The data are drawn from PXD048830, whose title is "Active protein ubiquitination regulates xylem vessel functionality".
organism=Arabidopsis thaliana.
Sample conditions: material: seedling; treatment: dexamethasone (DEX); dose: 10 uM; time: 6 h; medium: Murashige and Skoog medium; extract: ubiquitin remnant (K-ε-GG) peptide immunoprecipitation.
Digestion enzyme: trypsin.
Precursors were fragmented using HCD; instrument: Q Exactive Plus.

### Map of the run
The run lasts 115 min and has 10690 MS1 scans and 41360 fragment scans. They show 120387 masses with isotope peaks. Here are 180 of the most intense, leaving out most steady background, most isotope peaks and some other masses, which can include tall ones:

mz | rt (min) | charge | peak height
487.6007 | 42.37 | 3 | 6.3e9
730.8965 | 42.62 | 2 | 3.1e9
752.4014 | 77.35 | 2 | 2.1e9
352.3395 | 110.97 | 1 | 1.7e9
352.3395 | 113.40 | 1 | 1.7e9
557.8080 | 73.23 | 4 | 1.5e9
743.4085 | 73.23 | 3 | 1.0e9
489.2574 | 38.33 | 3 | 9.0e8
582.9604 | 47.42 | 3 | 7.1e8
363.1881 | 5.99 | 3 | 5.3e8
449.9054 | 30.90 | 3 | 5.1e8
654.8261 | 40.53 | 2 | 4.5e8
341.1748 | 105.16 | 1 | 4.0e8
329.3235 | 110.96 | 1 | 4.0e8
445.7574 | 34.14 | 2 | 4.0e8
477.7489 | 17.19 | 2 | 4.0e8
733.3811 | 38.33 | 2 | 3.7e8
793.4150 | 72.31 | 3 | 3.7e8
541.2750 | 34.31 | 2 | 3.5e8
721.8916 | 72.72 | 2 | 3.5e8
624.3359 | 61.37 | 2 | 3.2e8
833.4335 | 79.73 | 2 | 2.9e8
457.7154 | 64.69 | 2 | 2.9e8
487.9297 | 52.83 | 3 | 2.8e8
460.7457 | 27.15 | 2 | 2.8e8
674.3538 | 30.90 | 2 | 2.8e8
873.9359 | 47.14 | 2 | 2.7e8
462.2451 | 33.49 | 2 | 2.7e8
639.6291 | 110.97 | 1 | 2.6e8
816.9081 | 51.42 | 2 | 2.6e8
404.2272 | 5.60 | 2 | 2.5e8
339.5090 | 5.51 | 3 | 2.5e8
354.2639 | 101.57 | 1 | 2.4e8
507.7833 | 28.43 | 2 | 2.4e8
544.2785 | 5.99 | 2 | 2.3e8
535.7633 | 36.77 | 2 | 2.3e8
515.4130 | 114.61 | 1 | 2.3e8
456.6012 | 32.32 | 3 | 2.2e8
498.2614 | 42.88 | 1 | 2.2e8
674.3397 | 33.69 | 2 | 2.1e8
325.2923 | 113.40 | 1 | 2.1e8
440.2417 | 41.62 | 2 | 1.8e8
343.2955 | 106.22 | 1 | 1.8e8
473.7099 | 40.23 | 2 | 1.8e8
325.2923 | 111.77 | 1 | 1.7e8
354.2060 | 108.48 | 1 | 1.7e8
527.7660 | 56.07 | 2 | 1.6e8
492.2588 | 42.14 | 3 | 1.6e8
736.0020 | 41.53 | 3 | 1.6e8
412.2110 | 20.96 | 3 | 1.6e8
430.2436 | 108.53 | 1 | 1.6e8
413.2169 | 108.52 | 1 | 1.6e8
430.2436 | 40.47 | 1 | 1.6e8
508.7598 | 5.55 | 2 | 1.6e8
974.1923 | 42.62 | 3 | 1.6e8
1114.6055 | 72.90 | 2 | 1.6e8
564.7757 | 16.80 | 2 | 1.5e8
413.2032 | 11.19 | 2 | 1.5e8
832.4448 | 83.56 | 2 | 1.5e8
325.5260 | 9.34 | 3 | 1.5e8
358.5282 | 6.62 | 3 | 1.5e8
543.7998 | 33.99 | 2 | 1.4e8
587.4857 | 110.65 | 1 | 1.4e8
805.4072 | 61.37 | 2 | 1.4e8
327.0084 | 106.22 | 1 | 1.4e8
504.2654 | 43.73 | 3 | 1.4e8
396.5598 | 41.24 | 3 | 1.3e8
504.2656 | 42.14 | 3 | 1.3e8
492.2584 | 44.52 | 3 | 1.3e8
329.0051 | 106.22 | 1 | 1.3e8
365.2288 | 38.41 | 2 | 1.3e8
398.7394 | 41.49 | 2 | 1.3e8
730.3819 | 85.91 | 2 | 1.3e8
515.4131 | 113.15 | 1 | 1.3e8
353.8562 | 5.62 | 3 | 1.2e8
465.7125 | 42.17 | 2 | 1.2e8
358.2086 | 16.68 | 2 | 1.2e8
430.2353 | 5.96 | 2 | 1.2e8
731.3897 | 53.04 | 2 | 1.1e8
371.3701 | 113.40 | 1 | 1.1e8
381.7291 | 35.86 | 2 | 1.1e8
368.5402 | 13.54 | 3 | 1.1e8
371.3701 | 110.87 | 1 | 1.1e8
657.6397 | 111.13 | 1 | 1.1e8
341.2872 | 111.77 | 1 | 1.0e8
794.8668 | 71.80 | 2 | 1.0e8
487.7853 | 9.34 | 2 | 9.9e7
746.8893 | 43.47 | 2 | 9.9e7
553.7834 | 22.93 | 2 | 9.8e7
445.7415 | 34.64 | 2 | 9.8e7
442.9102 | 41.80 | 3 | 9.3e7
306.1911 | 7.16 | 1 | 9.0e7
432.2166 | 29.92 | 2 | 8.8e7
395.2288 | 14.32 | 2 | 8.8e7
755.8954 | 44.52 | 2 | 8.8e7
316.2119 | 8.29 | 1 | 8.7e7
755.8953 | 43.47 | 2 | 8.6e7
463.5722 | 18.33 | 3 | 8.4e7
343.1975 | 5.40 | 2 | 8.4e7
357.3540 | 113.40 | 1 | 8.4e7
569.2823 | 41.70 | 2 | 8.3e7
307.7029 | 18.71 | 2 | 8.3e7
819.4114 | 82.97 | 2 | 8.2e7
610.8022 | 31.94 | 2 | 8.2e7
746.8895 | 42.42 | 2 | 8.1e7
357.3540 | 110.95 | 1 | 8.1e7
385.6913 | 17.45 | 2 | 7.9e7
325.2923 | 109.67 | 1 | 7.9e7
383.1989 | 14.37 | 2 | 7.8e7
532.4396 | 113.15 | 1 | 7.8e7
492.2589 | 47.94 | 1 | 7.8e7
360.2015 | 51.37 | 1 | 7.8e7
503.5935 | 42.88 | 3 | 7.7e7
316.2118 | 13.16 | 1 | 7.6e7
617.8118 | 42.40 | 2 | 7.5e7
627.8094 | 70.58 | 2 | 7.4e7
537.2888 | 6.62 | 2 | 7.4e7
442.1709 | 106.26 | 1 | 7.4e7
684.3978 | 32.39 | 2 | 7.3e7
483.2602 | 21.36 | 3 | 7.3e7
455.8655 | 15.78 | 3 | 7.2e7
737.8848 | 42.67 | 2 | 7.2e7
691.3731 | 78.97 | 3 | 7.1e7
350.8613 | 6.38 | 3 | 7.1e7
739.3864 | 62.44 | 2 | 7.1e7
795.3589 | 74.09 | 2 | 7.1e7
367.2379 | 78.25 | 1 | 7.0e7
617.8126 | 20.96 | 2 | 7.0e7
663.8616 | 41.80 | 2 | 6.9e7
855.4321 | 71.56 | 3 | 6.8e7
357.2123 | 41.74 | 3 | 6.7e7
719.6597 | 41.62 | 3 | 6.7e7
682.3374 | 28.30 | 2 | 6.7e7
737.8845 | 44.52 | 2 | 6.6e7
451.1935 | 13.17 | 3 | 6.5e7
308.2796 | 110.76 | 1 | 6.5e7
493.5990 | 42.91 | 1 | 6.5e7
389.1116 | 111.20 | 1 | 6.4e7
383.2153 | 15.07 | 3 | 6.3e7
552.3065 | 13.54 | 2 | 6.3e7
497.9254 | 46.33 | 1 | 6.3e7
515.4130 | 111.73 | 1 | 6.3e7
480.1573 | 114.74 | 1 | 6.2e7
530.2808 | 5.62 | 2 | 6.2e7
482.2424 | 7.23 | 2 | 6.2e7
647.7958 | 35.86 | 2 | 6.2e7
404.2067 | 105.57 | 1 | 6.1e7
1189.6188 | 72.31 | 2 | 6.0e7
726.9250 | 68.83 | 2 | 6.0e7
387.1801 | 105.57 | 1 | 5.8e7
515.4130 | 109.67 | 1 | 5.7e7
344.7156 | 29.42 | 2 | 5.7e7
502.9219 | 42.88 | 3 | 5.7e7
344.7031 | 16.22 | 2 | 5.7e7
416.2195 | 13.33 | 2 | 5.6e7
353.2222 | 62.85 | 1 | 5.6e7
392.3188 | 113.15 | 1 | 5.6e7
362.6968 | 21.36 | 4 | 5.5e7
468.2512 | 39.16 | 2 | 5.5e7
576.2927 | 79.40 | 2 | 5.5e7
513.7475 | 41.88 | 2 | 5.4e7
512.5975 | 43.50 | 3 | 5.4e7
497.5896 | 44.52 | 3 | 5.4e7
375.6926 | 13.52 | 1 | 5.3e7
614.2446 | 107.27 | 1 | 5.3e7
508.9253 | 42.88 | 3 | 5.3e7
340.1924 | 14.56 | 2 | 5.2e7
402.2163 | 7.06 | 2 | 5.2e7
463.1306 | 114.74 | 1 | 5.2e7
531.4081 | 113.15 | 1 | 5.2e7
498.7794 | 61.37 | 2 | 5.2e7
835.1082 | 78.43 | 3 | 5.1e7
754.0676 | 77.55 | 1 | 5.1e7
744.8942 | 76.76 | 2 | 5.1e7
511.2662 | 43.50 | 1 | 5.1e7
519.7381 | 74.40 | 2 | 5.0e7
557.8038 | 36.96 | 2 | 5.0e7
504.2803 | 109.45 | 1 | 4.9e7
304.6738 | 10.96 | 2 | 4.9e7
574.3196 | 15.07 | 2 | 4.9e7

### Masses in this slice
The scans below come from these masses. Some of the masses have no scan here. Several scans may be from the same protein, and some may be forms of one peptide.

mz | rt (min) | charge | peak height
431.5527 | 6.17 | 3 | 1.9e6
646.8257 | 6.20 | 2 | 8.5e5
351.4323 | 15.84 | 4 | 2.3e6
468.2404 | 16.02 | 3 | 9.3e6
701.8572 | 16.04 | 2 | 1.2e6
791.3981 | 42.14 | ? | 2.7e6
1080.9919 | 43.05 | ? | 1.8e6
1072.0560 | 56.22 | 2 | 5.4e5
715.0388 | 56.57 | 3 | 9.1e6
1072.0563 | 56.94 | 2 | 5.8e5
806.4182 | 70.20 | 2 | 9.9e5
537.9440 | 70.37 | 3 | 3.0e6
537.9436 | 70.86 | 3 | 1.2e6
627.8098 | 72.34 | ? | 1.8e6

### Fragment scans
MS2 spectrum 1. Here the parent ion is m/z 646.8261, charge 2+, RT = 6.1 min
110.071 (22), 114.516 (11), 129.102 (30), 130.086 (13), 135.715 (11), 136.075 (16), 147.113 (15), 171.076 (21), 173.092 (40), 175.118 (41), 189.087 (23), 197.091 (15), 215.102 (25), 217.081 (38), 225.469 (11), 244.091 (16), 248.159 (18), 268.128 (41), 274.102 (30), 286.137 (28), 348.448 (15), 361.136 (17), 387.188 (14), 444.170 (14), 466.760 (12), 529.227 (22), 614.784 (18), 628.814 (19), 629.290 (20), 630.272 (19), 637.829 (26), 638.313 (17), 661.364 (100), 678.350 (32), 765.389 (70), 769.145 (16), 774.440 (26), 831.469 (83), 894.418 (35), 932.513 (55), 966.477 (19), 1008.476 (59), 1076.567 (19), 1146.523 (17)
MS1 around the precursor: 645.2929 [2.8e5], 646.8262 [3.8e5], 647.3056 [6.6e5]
Ion assignments: y1 +K 147.113, y2 +T 248.159, y5 +GNK[GG] 661.364, y6 +I 774.440, y7 +G 831.469, y8 +T 932.513, y8^2 466.760, y10 +GS 1076.567, b2 +TD 217.081, b3 +G 274.102, b4 +S 361.136, b11 1146.523, y1-18 129.102, y1-17 130.086, b5-18 444.170, a2 189.087, precursor-18^2 637.829, precursor-17^2 638.313
Peptide: TDGSTGIGNK[GG]TK
Match probability: 99%
Protein: Small ribosomal subunit protein RACK1y (RACK1B, Q9C4Z6)

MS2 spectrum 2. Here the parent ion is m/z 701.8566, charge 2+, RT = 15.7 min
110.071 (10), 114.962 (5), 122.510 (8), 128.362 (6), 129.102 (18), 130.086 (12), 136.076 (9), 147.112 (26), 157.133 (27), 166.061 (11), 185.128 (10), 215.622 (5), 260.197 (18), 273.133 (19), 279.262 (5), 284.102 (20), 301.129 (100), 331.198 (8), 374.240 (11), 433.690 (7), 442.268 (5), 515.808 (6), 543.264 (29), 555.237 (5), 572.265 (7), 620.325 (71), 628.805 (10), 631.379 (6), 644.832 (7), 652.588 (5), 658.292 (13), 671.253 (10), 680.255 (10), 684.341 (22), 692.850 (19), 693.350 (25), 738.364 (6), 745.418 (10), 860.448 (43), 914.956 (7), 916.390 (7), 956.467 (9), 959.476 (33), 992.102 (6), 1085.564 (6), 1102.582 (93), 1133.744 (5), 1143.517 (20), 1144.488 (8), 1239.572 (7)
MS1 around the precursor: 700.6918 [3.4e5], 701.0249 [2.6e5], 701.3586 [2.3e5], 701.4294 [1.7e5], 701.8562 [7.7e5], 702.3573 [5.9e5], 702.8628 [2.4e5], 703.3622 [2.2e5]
Ion assignments: y1 +K 147.112, y2 +L 260.197, y3 +N 374.240, y6 +SGL 631.379, y7 +N 745.418, y8 +D 860.448, y9 +K[GG] 1102.582, y10^2 +H 620.325, b2 +YH 301.129, b3 +K[GG] 543.264, b4 +D 658.292, b7 +NSG 916.390, b9 +LN 1143.517, b9^2 572.265, b10^2 +L 628.805, y1-18 129.102, y1-17 130.086, y9-17 1085.564, b10-17 1239.572, a2 273.133, precursor-18^2 692.850, precursor-17^2 693.350, H immonium 110.071, Y immonium 136.076
Peptide: YHK[GG]DNSGLNLK
Match probability: 99%
Protein: Methionine aminotransferase BCAT4 (BCAT4, Q9LE06)

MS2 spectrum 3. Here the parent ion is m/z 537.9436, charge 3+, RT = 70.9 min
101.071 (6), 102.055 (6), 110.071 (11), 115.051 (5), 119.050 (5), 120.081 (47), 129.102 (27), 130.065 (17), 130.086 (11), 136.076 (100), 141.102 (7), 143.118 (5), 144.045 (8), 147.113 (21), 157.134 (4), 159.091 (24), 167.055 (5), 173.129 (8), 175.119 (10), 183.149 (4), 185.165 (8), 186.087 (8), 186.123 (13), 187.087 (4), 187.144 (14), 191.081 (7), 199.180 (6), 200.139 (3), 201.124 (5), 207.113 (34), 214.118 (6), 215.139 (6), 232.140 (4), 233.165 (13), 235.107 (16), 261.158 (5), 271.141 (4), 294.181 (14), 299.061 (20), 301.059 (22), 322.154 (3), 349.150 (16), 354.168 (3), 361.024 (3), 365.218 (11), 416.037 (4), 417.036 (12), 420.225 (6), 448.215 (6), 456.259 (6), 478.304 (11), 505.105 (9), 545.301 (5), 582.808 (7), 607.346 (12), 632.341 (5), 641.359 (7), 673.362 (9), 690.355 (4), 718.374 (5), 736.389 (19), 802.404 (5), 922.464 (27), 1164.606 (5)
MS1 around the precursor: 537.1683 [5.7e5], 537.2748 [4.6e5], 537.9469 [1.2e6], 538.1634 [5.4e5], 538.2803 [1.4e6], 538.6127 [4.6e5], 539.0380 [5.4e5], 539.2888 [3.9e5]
Ion assignments: y1 +K 147.113, y2 +F 294.181, y3 +A 365.218, y4 +L 478.304, y5 +E 607.346, y6 +E 736.389, y7 +W 922.464, y8 +K[GG] 1164.606, y8^2 582.808, y9^2 +V 632.341, b2 +YA 235.107, b3 +N 349.150, b4 +V 448.215, b5 +K[GG] 690.355, y1-18 129.102, y1-17 130.086, y6-18 718.374, a2 207.113, a4 420.225, internal AN 186.087, internal NV-28 186.123, internal NV 214.118, internal NVK[GG] 456.259, E immonium 102.055, F immonium 120.081, Y immonium 136.076, W immonium 159.091
Peptide: YANVK[GG]WEELAFK
Match probability: 99%
Protein: Methionine aminotransferase BCAT4 (BCAT4, Q9LE06)

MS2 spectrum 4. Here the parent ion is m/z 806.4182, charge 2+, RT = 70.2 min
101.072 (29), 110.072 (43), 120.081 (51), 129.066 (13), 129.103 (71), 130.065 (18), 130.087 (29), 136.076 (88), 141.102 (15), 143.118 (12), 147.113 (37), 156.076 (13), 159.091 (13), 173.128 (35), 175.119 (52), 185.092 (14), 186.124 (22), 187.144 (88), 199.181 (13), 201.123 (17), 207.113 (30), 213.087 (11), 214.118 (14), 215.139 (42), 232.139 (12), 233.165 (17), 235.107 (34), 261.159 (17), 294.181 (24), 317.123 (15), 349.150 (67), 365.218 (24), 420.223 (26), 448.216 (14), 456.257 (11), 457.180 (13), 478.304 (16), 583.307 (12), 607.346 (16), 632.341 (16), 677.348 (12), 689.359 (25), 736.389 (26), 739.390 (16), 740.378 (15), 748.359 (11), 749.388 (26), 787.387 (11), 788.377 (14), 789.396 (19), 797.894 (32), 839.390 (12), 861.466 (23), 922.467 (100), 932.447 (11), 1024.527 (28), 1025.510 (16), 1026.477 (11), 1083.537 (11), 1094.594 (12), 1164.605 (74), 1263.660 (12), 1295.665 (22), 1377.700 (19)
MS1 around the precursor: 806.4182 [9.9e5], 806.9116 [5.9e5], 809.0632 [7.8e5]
The same neutral mass as scan 3, in a different charge state. The peaks in common include that scan's y2, y3, y4, y5, y6, y7, y8 and y9^2.
Ion assignments: y1 +K 147.113, y2 +F 294.181, y3 +A 365.218, y4 +L 478.304, y5 +E 607.346, y6 +E 736.389, y7 +W 922.467, y8 +K[GG] 1164.605, y9 +V 1263.660, y9^2 632.341, y10 +N 1377.700, y10^2 689.359, b2 +YA 235.107, b3 +N 349.150, b4 +V 448.216, y1-18 129.103, y1-17 130.087, a2 207.113, a4 420.223, precursor-17^2 797.894, internal NV-28 186.124, internal NV 214.118, internal NVK[GG] 456.257, F immonium 120.081, Y immonium 136.076, W immonium 159.091
Peptide: YANVK[GG]WEELAFK
Match probability: 90%
Protein: Methionine aminotransferase BCAT4 (BCAT4, Q9LE06)

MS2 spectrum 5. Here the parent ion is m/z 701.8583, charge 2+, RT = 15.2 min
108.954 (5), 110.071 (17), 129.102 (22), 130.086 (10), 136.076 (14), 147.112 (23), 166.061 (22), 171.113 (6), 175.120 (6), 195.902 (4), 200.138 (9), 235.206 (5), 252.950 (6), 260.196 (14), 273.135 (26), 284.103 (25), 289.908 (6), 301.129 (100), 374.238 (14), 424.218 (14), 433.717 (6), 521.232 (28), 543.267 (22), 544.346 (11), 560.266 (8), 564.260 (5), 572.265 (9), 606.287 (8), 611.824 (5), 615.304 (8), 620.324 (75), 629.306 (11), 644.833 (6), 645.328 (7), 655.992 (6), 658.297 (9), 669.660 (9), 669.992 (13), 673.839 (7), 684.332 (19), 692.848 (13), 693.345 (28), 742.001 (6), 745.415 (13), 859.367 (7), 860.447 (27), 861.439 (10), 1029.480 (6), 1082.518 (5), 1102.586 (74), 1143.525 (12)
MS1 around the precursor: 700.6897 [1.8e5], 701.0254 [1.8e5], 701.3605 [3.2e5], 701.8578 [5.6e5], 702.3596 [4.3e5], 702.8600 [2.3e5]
The same precursor as scan 2. The peaks in common include that scan's b9^2, y1, y2, y3, y7, y8, y9 and y10^2.
Ion assignments: y1 +K 147.112, y2 +L 260.196, y3 +N 374.238, y5 +GL 544.346, y7 +NS 745.415, y8 +D 860.447, y9 +K[GG] 1102.586, y10^2 +H 620.324, b2 +YH 301.129, b3 +K[GG] 543.267, b4 +D 658.297, b6 +NS 859.367, b8 +GL 1029.480, b9 +N 1143.525, b9^2 572.265, y1-18 129.102, y1-17 130.086, a2 273.135, precursor-18^2 692.848, precursor-17^2 693.345, internal GL 171.113, H immonium 110.071, Y immonium 136.076
Peptide: YHK[GG]DNSGLNLK
Match probability: 99%
Protein: Methionine aminotransferase BCAT4 (BCAT4, Q9LE06)

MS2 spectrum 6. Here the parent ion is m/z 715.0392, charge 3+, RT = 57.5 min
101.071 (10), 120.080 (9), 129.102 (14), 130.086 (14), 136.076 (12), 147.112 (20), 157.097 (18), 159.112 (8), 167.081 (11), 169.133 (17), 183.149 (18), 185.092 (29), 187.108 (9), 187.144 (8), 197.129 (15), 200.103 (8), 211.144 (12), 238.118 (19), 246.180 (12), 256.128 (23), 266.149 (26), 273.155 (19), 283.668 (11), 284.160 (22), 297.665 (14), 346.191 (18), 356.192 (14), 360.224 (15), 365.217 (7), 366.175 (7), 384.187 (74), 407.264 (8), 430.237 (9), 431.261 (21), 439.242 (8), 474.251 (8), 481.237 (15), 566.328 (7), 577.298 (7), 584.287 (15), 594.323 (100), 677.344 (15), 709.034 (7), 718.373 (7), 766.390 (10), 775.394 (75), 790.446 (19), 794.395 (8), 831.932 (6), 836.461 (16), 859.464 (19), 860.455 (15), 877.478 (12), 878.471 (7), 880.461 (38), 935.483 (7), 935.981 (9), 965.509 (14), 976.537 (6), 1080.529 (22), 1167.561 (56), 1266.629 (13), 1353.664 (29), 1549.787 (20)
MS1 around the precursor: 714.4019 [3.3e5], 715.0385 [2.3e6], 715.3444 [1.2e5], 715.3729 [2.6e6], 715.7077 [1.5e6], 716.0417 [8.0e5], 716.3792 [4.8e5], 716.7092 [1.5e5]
Ion assignments: y1 +K 147.112, y2 +V 246.180, y3 +N 360.224, y4 +A 431.261, y5^2 +Y 297.665, y6 +K[GG] 836.461, y7 +E 965.509, y8 +D 1080.529, y9 +S 1167.561, y9^2 584.287, y10 +V 1266.629, y11 +S 1353.664, y14^2 +LPV 831.932, y15^2 +P 880.461, b2 +PS 185.092, b3 +A 256.128, b4 +Q 384.187, b5 +P 481.237, b6 +L 594.323, b8 +PV 790.446, b9 +S 877.478, b10 +V 976.537, b14 1549.787, b14^2 775.394, y1-18 129.102, y1-17 130.086, y7-18^2 474.251, y16-18^2 935.483, y16-17^2 935.981, b2-18 167.081, b3-18 238.118, b4-18 366.175, b6-17 577.298, b9-18 859.464, b9-17 860.455, b14-18^2 766.390, a2 157.097, a4 356.192, a6 566.328, precursor-18^3 709.034, internal VS-28 159.112, internal PV-28 169.133, internal PL-28 183.149, internal VS 187.108, internal PV 197.129, internal AQ 200.103, internal PL 211.144, internal PVS-18 266.149, internal PVS 284.160, internal PLPV 407.264, Q immonium 101.071, Y immonium 136.076
Peptide: PSAQPLPVSVSDEK[GG]YANVK
Match probability: 99%
Protein: Methionine aminotransferase BCAT4 (BCAT4, Q9LE06)

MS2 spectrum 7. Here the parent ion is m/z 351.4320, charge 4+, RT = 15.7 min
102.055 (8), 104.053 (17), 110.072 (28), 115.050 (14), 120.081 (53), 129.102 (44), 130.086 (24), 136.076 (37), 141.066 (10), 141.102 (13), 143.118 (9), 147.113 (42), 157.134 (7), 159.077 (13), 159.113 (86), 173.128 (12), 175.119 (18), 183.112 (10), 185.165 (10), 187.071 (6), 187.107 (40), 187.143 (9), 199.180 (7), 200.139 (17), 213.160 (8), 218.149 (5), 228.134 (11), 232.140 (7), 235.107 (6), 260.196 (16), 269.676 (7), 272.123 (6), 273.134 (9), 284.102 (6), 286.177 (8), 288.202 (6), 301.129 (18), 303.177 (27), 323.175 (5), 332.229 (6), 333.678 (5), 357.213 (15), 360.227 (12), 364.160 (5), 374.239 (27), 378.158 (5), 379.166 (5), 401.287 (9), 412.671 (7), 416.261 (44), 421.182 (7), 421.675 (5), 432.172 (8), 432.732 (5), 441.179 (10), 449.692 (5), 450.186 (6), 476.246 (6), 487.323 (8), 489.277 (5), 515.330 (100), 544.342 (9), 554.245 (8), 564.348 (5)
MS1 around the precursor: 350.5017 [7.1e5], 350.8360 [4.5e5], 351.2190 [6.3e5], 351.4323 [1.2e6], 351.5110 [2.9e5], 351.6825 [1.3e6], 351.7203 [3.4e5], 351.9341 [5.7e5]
Same neutral mass as scan 2, at another charge and at about the same time. Shared peaks include that scan's b2, y1, y2 and y3.
Ion assignments: y1 +K 147.113, y2 +L 260.196, y3 +N 374.239, y4 +L 487.323, y5 +G 544.342, b2 +YH 301.129, y1-18 129.102, y1-17 130.086, y3-17 357.213, b5-17^2 378.158, b6-18^2 421.182, b6-17^2 421.675, b7-18^2 449.692, b7-17^2 450.186, a2 273.134, H immonium 110.072, Y immonium 136.076
Peptide: YHK[GG]DNSGLNLK
Match probability: 99%
Protein: Methionine aminotransferase BCAT4 (BCAT4, Q9LE06)

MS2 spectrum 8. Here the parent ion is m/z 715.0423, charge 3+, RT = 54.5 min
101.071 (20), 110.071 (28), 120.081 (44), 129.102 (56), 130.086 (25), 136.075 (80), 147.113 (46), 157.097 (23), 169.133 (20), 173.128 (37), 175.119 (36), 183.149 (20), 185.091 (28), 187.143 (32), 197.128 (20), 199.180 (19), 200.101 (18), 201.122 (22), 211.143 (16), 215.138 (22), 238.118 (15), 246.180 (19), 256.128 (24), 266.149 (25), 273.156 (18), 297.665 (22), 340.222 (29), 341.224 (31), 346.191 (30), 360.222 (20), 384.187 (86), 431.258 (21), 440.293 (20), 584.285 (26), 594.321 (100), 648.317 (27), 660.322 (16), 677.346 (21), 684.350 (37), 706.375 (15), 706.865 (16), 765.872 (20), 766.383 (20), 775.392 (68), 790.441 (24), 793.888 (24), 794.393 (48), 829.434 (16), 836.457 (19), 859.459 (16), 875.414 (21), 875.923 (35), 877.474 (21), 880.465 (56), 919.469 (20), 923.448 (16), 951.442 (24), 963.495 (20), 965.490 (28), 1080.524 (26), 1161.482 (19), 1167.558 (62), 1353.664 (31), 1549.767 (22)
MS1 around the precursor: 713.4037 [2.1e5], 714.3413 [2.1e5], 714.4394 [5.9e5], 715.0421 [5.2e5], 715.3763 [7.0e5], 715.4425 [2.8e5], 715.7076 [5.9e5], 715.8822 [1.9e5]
The same precursor as scan 6, but 3 min earlier. The peaks in common include that scan's y5^2, y6, y7, y8, y9, y9^2, y11 and y15^2.
Ion assignments: y1 +K 147.113, y2 +V 246.180, y3 +N 360.222, y4 +A 431.258, y5^2 +Y 297.665, y6 +K[GG] 836.457, y7 +E 965.490, y8 +D 1080.524, y9 +S 1167.558, y9^2 584.285, y11 +SV 1353.664, y15^2 880.465, b2 +PS 185.091, b3 +A 256.128, b4 +Q 384.187, b6 +PL 594.321, b8 +PV 790.441, b9 +S 877.474, b14 1549.767, b14^2 775.392, y1-18 129.102, y1-17 130.086, b3-18 238.118, b9-18 859.459, b14-18^2 766.383, a2 157.097, internal PV-28 169.133, internal PL-28 183.149, internal PV 197.128, internal AQ 200.101, internal PL 211.143, Q immonium 101.071, Y immonium 136.075
Peptide: PSAQPLPVSVSDEK[GG]YANVK
Match probability: 99%
Protein: Methionine aminotransferase BCAT4 (BCAT4, Q9LE06)

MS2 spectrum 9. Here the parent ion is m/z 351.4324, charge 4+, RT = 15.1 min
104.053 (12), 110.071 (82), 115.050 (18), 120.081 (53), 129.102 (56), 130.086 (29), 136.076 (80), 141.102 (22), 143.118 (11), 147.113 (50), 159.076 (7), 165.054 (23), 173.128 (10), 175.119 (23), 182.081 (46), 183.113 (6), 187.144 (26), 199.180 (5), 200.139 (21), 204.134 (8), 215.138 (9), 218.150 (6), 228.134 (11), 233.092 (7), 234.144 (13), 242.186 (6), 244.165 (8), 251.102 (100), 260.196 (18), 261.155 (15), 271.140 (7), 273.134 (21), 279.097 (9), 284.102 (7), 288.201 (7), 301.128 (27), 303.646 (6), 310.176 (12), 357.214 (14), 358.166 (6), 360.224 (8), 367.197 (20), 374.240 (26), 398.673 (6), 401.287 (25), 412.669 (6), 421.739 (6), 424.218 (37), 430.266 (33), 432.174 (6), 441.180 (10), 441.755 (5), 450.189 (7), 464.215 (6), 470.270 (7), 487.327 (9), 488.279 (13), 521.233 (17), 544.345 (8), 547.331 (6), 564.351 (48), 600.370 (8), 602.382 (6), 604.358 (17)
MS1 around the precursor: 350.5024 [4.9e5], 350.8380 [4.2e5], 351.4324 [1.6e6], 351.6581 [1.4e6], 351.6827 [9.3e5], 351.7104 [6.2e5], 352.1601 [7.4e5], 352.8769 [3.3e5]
Same neutral mass as scan 5, at another charge and at about the same time. Shared peaks include that scan's b2, y1, y2, y3 and y5.
Ion assignments: y1 +K 147.113, y2 +L 260.196, y3 +N 374.240, y4 +L 487.327, y4^2 244.165, y5 +G 544.345, b2 +YH 301.128, y1-18 129.102, y1-17 130.086, y2-18 242.186, y3-17 357.214, b7-17^2 450.189, a2 273.134, H immonium 110.071, Y immonium 136.076
Peptide: YHK[GG]DNSGLNLK
Match probability: 99%
Protein: Methionine aminotransferase BCAT4 (BCAT4, Q9LE06)

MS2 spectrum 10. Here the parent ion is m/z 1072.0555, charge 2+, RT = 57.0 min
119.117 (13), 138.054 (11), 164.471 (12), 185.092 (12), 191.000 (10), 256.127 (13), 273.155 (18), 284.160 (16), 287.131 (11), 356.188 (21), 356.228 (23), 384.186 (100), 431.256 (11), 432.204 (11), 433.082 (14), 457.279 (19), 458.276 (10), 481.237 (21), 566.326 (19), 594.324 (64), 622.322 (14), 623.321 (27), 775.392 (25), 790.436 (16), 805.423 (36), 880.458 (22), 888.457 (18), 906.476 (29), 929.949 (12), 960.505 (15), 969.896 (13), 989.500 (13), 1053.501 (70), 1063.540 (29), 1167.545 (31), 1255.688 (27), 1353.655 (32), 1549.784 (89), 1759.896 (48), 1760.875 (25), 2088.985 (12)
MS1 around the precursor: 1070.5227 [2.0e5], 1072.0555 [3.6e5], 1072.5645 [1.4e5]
Same neutral mass as scan 6, in a different charge state and at about the same time. Recurring here: scan 6's b6, b8, b14, b14^2, y4, y9, y11 and y15^2.
Ion assignments: y4 431.256, y9 1167.545, y11 +SV 1353.655, y15 1759.896, y15^2 880.458, b2 +PS 185.092, b3 +A 256.127, b4 +Q 384.186, b5 +P 481.237, b6 +L 594.324, b8 +PV 790.436, b14 1549.784, b14^2 775.392, a4 356.188, a6 566.326, precursor-17^2 1063.540, internal PVS 284.160, internal SAQ 287.131
Peptide: PSAQPLPVSVSDEK[GG]YANVK
Match probability: 98%
Protein: Methionine aminotransferase BCAT4 (BCAT4, Q9LE06)

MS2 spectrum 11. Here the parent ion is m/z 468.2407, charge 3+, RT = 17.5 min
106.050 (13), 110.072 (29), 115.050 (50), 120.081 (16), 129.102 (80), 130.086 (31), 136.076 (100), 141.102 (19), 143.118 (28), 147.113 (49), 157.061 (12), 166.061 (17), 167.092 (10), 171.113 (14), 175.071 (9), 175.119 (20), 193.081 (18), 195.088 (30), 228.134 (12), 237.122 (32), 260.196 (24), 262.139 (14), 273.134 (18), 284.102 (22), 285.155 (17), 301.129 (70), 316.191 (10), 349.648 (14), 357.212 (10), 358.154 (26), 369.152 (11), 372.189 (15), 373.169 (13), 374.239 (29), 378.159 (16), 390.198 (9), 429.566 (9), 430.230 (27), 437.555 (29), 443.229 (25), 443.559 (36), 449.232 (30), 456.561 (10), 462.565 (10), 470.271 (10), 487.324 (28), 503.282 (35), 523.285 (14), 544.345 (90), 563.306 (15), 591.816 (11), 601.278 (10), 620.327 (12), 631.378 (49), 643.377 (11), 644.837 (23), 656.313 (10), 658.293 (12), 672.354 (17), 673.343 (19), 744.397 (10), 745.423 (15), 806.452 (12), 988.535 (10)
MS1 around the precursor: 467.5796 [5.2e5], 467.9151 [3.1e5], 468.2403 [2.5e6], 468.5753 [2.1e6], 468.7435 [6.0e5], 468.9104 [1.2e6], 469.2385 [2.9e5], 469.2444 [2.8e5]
Same neutral mass as scan 9, in a different charge state, but 2 min later. Shared peaks include that scan's b2, y1, y2, y3, y4 and y5.
Ion assignments: y1 +K 147.113, y2 +L 260.196, y3 +N 374.239, y4 +L 487.324, y5 +G 544.345, y6 +S 631.378, y6^2 316.191, y7 +N 745.423, y10^2 +HK[GG]D 620.327, b2 +YH 301.129, b4 +K[GG]D 658.293, y1-18 129.102, y1-17 130.086, y3-17 357.212, b5-17^2 378.159, a2 273.134, precursor-17^3 462.565, internal GL-28 143.118, internal GL 171.113, internal LN 228.134, internal GLN 285.155, internal NSGL 372.189, H immonium 110.072, Y immonium 136.076
Peptide: YHK[GG]DNSGLNLK
Match probability: 99%
Protein: Methionine aminotransferase BCAT4 (BCAT4, Q9LE06)

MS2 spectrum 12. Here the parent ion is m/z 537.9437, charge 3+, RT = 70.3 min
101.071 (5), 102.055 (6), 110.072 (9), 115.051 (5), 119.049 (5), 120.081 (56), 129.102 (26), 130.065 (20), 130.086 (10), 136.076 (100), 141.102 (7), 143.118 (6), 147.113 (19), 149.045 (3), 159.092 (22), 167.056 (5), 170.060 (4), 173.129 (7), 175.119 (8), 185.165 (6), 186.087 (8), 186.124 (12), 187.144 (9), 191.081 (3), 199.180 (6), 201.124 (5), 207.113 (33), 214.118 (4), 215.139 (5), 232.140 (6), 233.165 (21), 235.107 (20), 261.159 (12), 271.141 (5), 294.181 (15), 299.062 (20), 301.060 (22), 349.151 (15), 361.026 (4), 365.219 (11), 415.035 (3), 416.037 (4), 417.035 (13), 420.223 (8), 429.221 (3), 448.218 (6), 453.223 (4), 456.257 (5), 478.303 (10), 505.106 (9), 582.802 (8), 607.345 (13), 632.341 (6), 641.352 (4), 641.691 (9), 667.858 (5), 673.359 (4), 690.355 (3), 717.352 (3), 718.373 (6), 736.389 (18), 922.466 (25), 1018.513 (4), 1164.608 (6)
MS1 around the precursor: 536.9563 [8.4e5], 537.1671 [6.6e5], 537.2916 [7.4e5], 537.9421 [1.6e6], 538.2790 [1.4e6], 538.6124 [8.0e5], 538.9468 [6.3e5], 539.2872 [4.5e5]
Same precursor as scan 3. Recurring here: scan 3's y3, y4, y5, y6, y7, y8, y8^2 and y9^2.
Ion assignments: y1 +K 147.113, y2 +F 294.181, y3 +A 365.219, y4 +L 478.303, y5 +E 607.345, y6 +E 736.389, y7 +W 922.466, y8 +K[GG] 1164.608, y8^2 582.802, y9^2 +V 632.341, b2 +YA 235.107, b3 +N 349.151, b4 +V 448.218, b5 +K[GG] 690.355, y1-18 129.102, y1-17 130.086, y6-18 718.373, y7-17^2 453.223, a2 207.113, a4 420.223, internal AN 186.087, internal NV-28 186.124, internal NV 214.118, internal K[GG]W 429.221, internal NVK[GG] 456.257, E immonium 102.055, F immonium 120.081, Y immonium 136.076, W immonium 159.092
Peptide: YANVK[GG]WEELAFK
Match probability: 99%
Protein: Methionine aminotransferase BCAT4 (BCAT4, Q9LE06)

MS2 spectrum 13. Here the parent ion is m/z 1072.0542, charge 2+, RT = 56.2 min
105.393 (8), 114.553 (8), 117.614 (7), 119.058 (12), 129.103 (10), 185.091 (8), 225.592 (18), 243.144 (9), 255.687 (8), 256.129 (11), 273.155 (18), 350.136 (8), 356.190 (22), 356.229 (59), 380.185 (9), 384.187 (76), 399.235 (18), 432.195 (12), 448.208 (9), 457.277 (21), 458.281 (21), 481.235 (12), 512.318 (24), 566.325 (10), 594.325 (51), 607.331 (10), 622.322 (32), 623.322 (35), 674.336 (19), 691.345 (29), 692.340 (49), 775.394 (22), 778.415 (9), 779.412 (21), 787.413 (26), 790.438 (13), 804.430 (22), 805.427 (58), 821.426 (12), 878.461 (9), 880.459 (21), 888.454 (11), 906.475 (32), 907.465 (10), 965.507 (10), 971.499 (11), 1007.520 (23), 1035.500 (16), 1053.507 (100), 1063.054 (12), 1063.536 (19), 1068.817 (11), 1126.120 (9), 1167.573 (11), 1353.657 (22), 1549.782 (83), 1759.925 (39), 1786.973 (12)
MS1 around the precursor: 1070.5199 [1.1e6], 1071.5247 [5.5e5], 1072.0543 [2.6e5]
The same neutral mass as scan 6, in a different charge state. Shared peaks include that scan's b6, b8, b14, b14^2, y7, y9, y11 and y15^2.
Ion assignments: y7 965.507, y9 +SD 1167.573, y11 +SV 1353.657, y15 1759.925, y15^2 880.459, b2 +PS 185.091, b3 +A 256.129, b4 +Q 384.187, b5 +P 481.235, b6 +L 594.325, b8 +PV 790.438, b14 1549.782, b14^2 775.394, y1-18 129.103, y17-17^2 971.499, a4 356.190, a6 566.325, precursor-18^2 1063.054, precursor-17^2 1063.536
Peptide: PSAQPLPVSVSDEK[GG]YANVK
Match probability: 95%
Protein: Methionine aminotransferase BCAT4 (BCAT4, Q9LE06)

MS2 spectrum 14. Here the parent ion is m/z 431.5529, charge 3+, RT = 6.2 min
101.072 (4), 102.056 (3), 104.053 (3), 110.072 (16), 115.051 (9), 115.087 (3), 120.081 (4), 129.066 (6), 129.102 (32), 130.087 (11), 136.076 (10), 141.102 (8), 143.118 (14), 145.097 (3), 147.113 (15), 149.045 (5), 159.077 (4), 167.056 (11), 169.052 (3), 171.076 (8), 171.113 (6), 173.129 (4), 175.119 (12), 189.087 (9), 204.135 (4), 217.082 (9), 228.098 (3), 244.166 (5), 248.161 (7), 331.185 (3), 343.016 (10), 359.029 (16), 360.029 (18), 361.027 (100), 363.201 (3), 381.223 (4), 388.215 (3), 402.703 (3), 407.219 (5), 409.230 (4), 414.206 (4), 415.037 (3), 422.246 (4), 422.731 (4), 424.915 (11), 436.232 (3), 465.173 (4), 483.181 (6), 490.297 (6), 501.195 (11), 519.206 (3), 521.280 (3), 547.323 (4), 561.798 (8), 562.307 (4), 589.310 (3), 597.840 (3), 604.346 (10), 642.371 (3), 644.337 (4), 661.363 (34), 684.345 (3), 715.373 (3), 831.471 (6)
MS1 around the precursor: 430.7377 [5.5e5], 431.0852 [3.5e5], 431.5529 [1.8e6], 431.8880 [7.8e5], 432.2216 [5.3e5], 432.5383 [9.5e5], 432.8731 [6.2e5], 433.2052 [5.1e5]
Same neutral mass as scan 1, at another charge and at about the same time. The peaks in common include scan 1's b2, y1, y2, y5 and y7.
Ion assignments: y1 +K 147.113, y2 +T 248.161, y3 +K[GG] 490.297, y4 +N 604.346, y5 +G 661.363, y5^2 331.185, y7 +GI 831.471, b2 +TD 217.082, b6 519.206, y1-18 129.102, y1-17 130.087, y5-17 644.337, b6-18 501.195, a2 189.087
Peptide: TDGSTGIGNK[GG]TK
Match probability: 99%
Protein: Small ribosomal subunit protein RACK1y (RACK1B, Q9C4Z6)

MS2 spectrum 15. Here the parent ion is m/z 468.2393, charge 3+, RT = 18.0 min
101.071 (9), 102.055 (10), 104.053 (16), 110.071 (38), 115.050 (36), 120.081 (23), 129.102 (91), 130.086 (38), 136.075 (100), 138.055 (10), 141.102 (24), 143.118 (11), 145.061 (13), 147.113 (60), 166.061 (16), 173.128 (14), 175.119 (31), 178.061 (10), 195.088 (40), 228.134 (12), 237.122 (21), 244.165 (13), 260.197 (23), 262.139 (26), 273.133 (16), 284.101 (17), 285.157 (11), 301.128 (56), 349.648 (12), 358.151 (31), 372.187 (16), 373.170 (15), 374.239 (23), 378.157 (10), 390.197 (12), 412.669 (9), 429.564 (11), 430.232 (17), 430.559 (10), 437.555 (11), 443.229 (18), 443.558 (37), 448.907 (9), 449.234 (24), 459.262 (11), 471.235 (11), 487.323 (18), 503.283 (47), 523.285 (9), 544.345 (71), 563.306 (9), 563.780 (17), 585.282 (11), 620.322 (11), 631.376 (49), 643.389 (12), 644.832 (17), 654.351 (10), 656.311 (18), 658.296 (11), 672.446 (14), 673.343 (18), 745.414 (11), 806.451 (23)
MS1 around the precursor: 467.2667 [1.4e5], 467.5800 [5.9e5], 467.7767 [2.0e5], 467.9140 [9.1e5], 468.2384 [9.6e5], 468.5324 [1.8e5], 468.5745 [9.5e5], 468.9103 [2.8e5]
Same neutral mass as scan 2, at another charge, but 2 min later. The peaks in common include that scan's b2, b4, y1, y2, y3, y6, y7 and y10^2.
Ion assignments: y1 +K 147.113, y2 +L 260.197, y3 +N 374.239, y4 +L 487.323, y4^2 244.165, y5 +G 544.345, y6 +S 631.376, y7 +N 745.414, y10^2 +HK[GG]D 620.322, b2 +YH 301.128, b4 +K[GG]D 658.296, y1-18 129.102, y1-17 130.086, b5-17^2 378.157, a2 273.133, internal GLN 285.157, internal NSGL 372.187, H immonium 110.071, Y immonium 136.075
Peptide: YHK[GG]DNSGLNLK
Match probability: 99%
Protein: Methionine aminotransferase BCAT4 (BCAT4, Q9LE06)

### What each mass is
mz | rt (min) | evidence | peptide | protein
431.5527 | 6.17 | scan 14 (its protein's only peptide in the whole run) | TDGSTGIGNK[GG]TK | RACK1B (rests on one peptide)
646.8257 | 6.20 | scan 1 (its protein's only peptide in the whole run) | TDGSTGIGNK[GG]TK | RACK1B (rests on one peptide)
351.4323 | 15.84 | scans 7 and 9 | YHK[GG]DNSGLNLK | BCAT4
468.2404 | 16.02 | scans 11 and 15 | YHK[GG]DNSGLNLK | BCAT4
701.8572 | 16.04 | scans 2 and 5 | YHK[GG]DNSGLNLK | BCAT4
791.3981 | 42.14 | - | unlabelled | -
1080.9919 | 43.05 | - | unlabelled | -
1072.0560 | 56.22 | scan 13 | PSAQPLPVSVSDEK[GG]YANVK | BCAT4
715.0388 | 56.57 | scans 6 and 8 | PSAQPLPVSVSDEK[GG]YANVK | BCAT4
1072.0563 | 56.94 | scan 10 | PSAQPLPVSVSDEK[GG]YANVK | BCAT4
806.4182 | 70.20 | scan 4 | YANVK[GG]WEELAFK | BCAT4
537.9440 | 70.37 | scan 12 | YANVK[GG]WEELAFK | BCAT4
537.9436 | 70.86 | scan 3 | YANVK[GG]WEELAFK | BCAT4
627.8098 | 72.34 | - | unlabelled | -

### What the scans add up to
- Scans 2, 3, 4, 5, 6, 7, 8, 9, 10, 11, 12, 13 and 15: 3 peptides of Methionine aminotransferase BCAT4 (BCAT4, Q9LE06). These scans cover residues 3-28 and 171-181 of its 354 residues.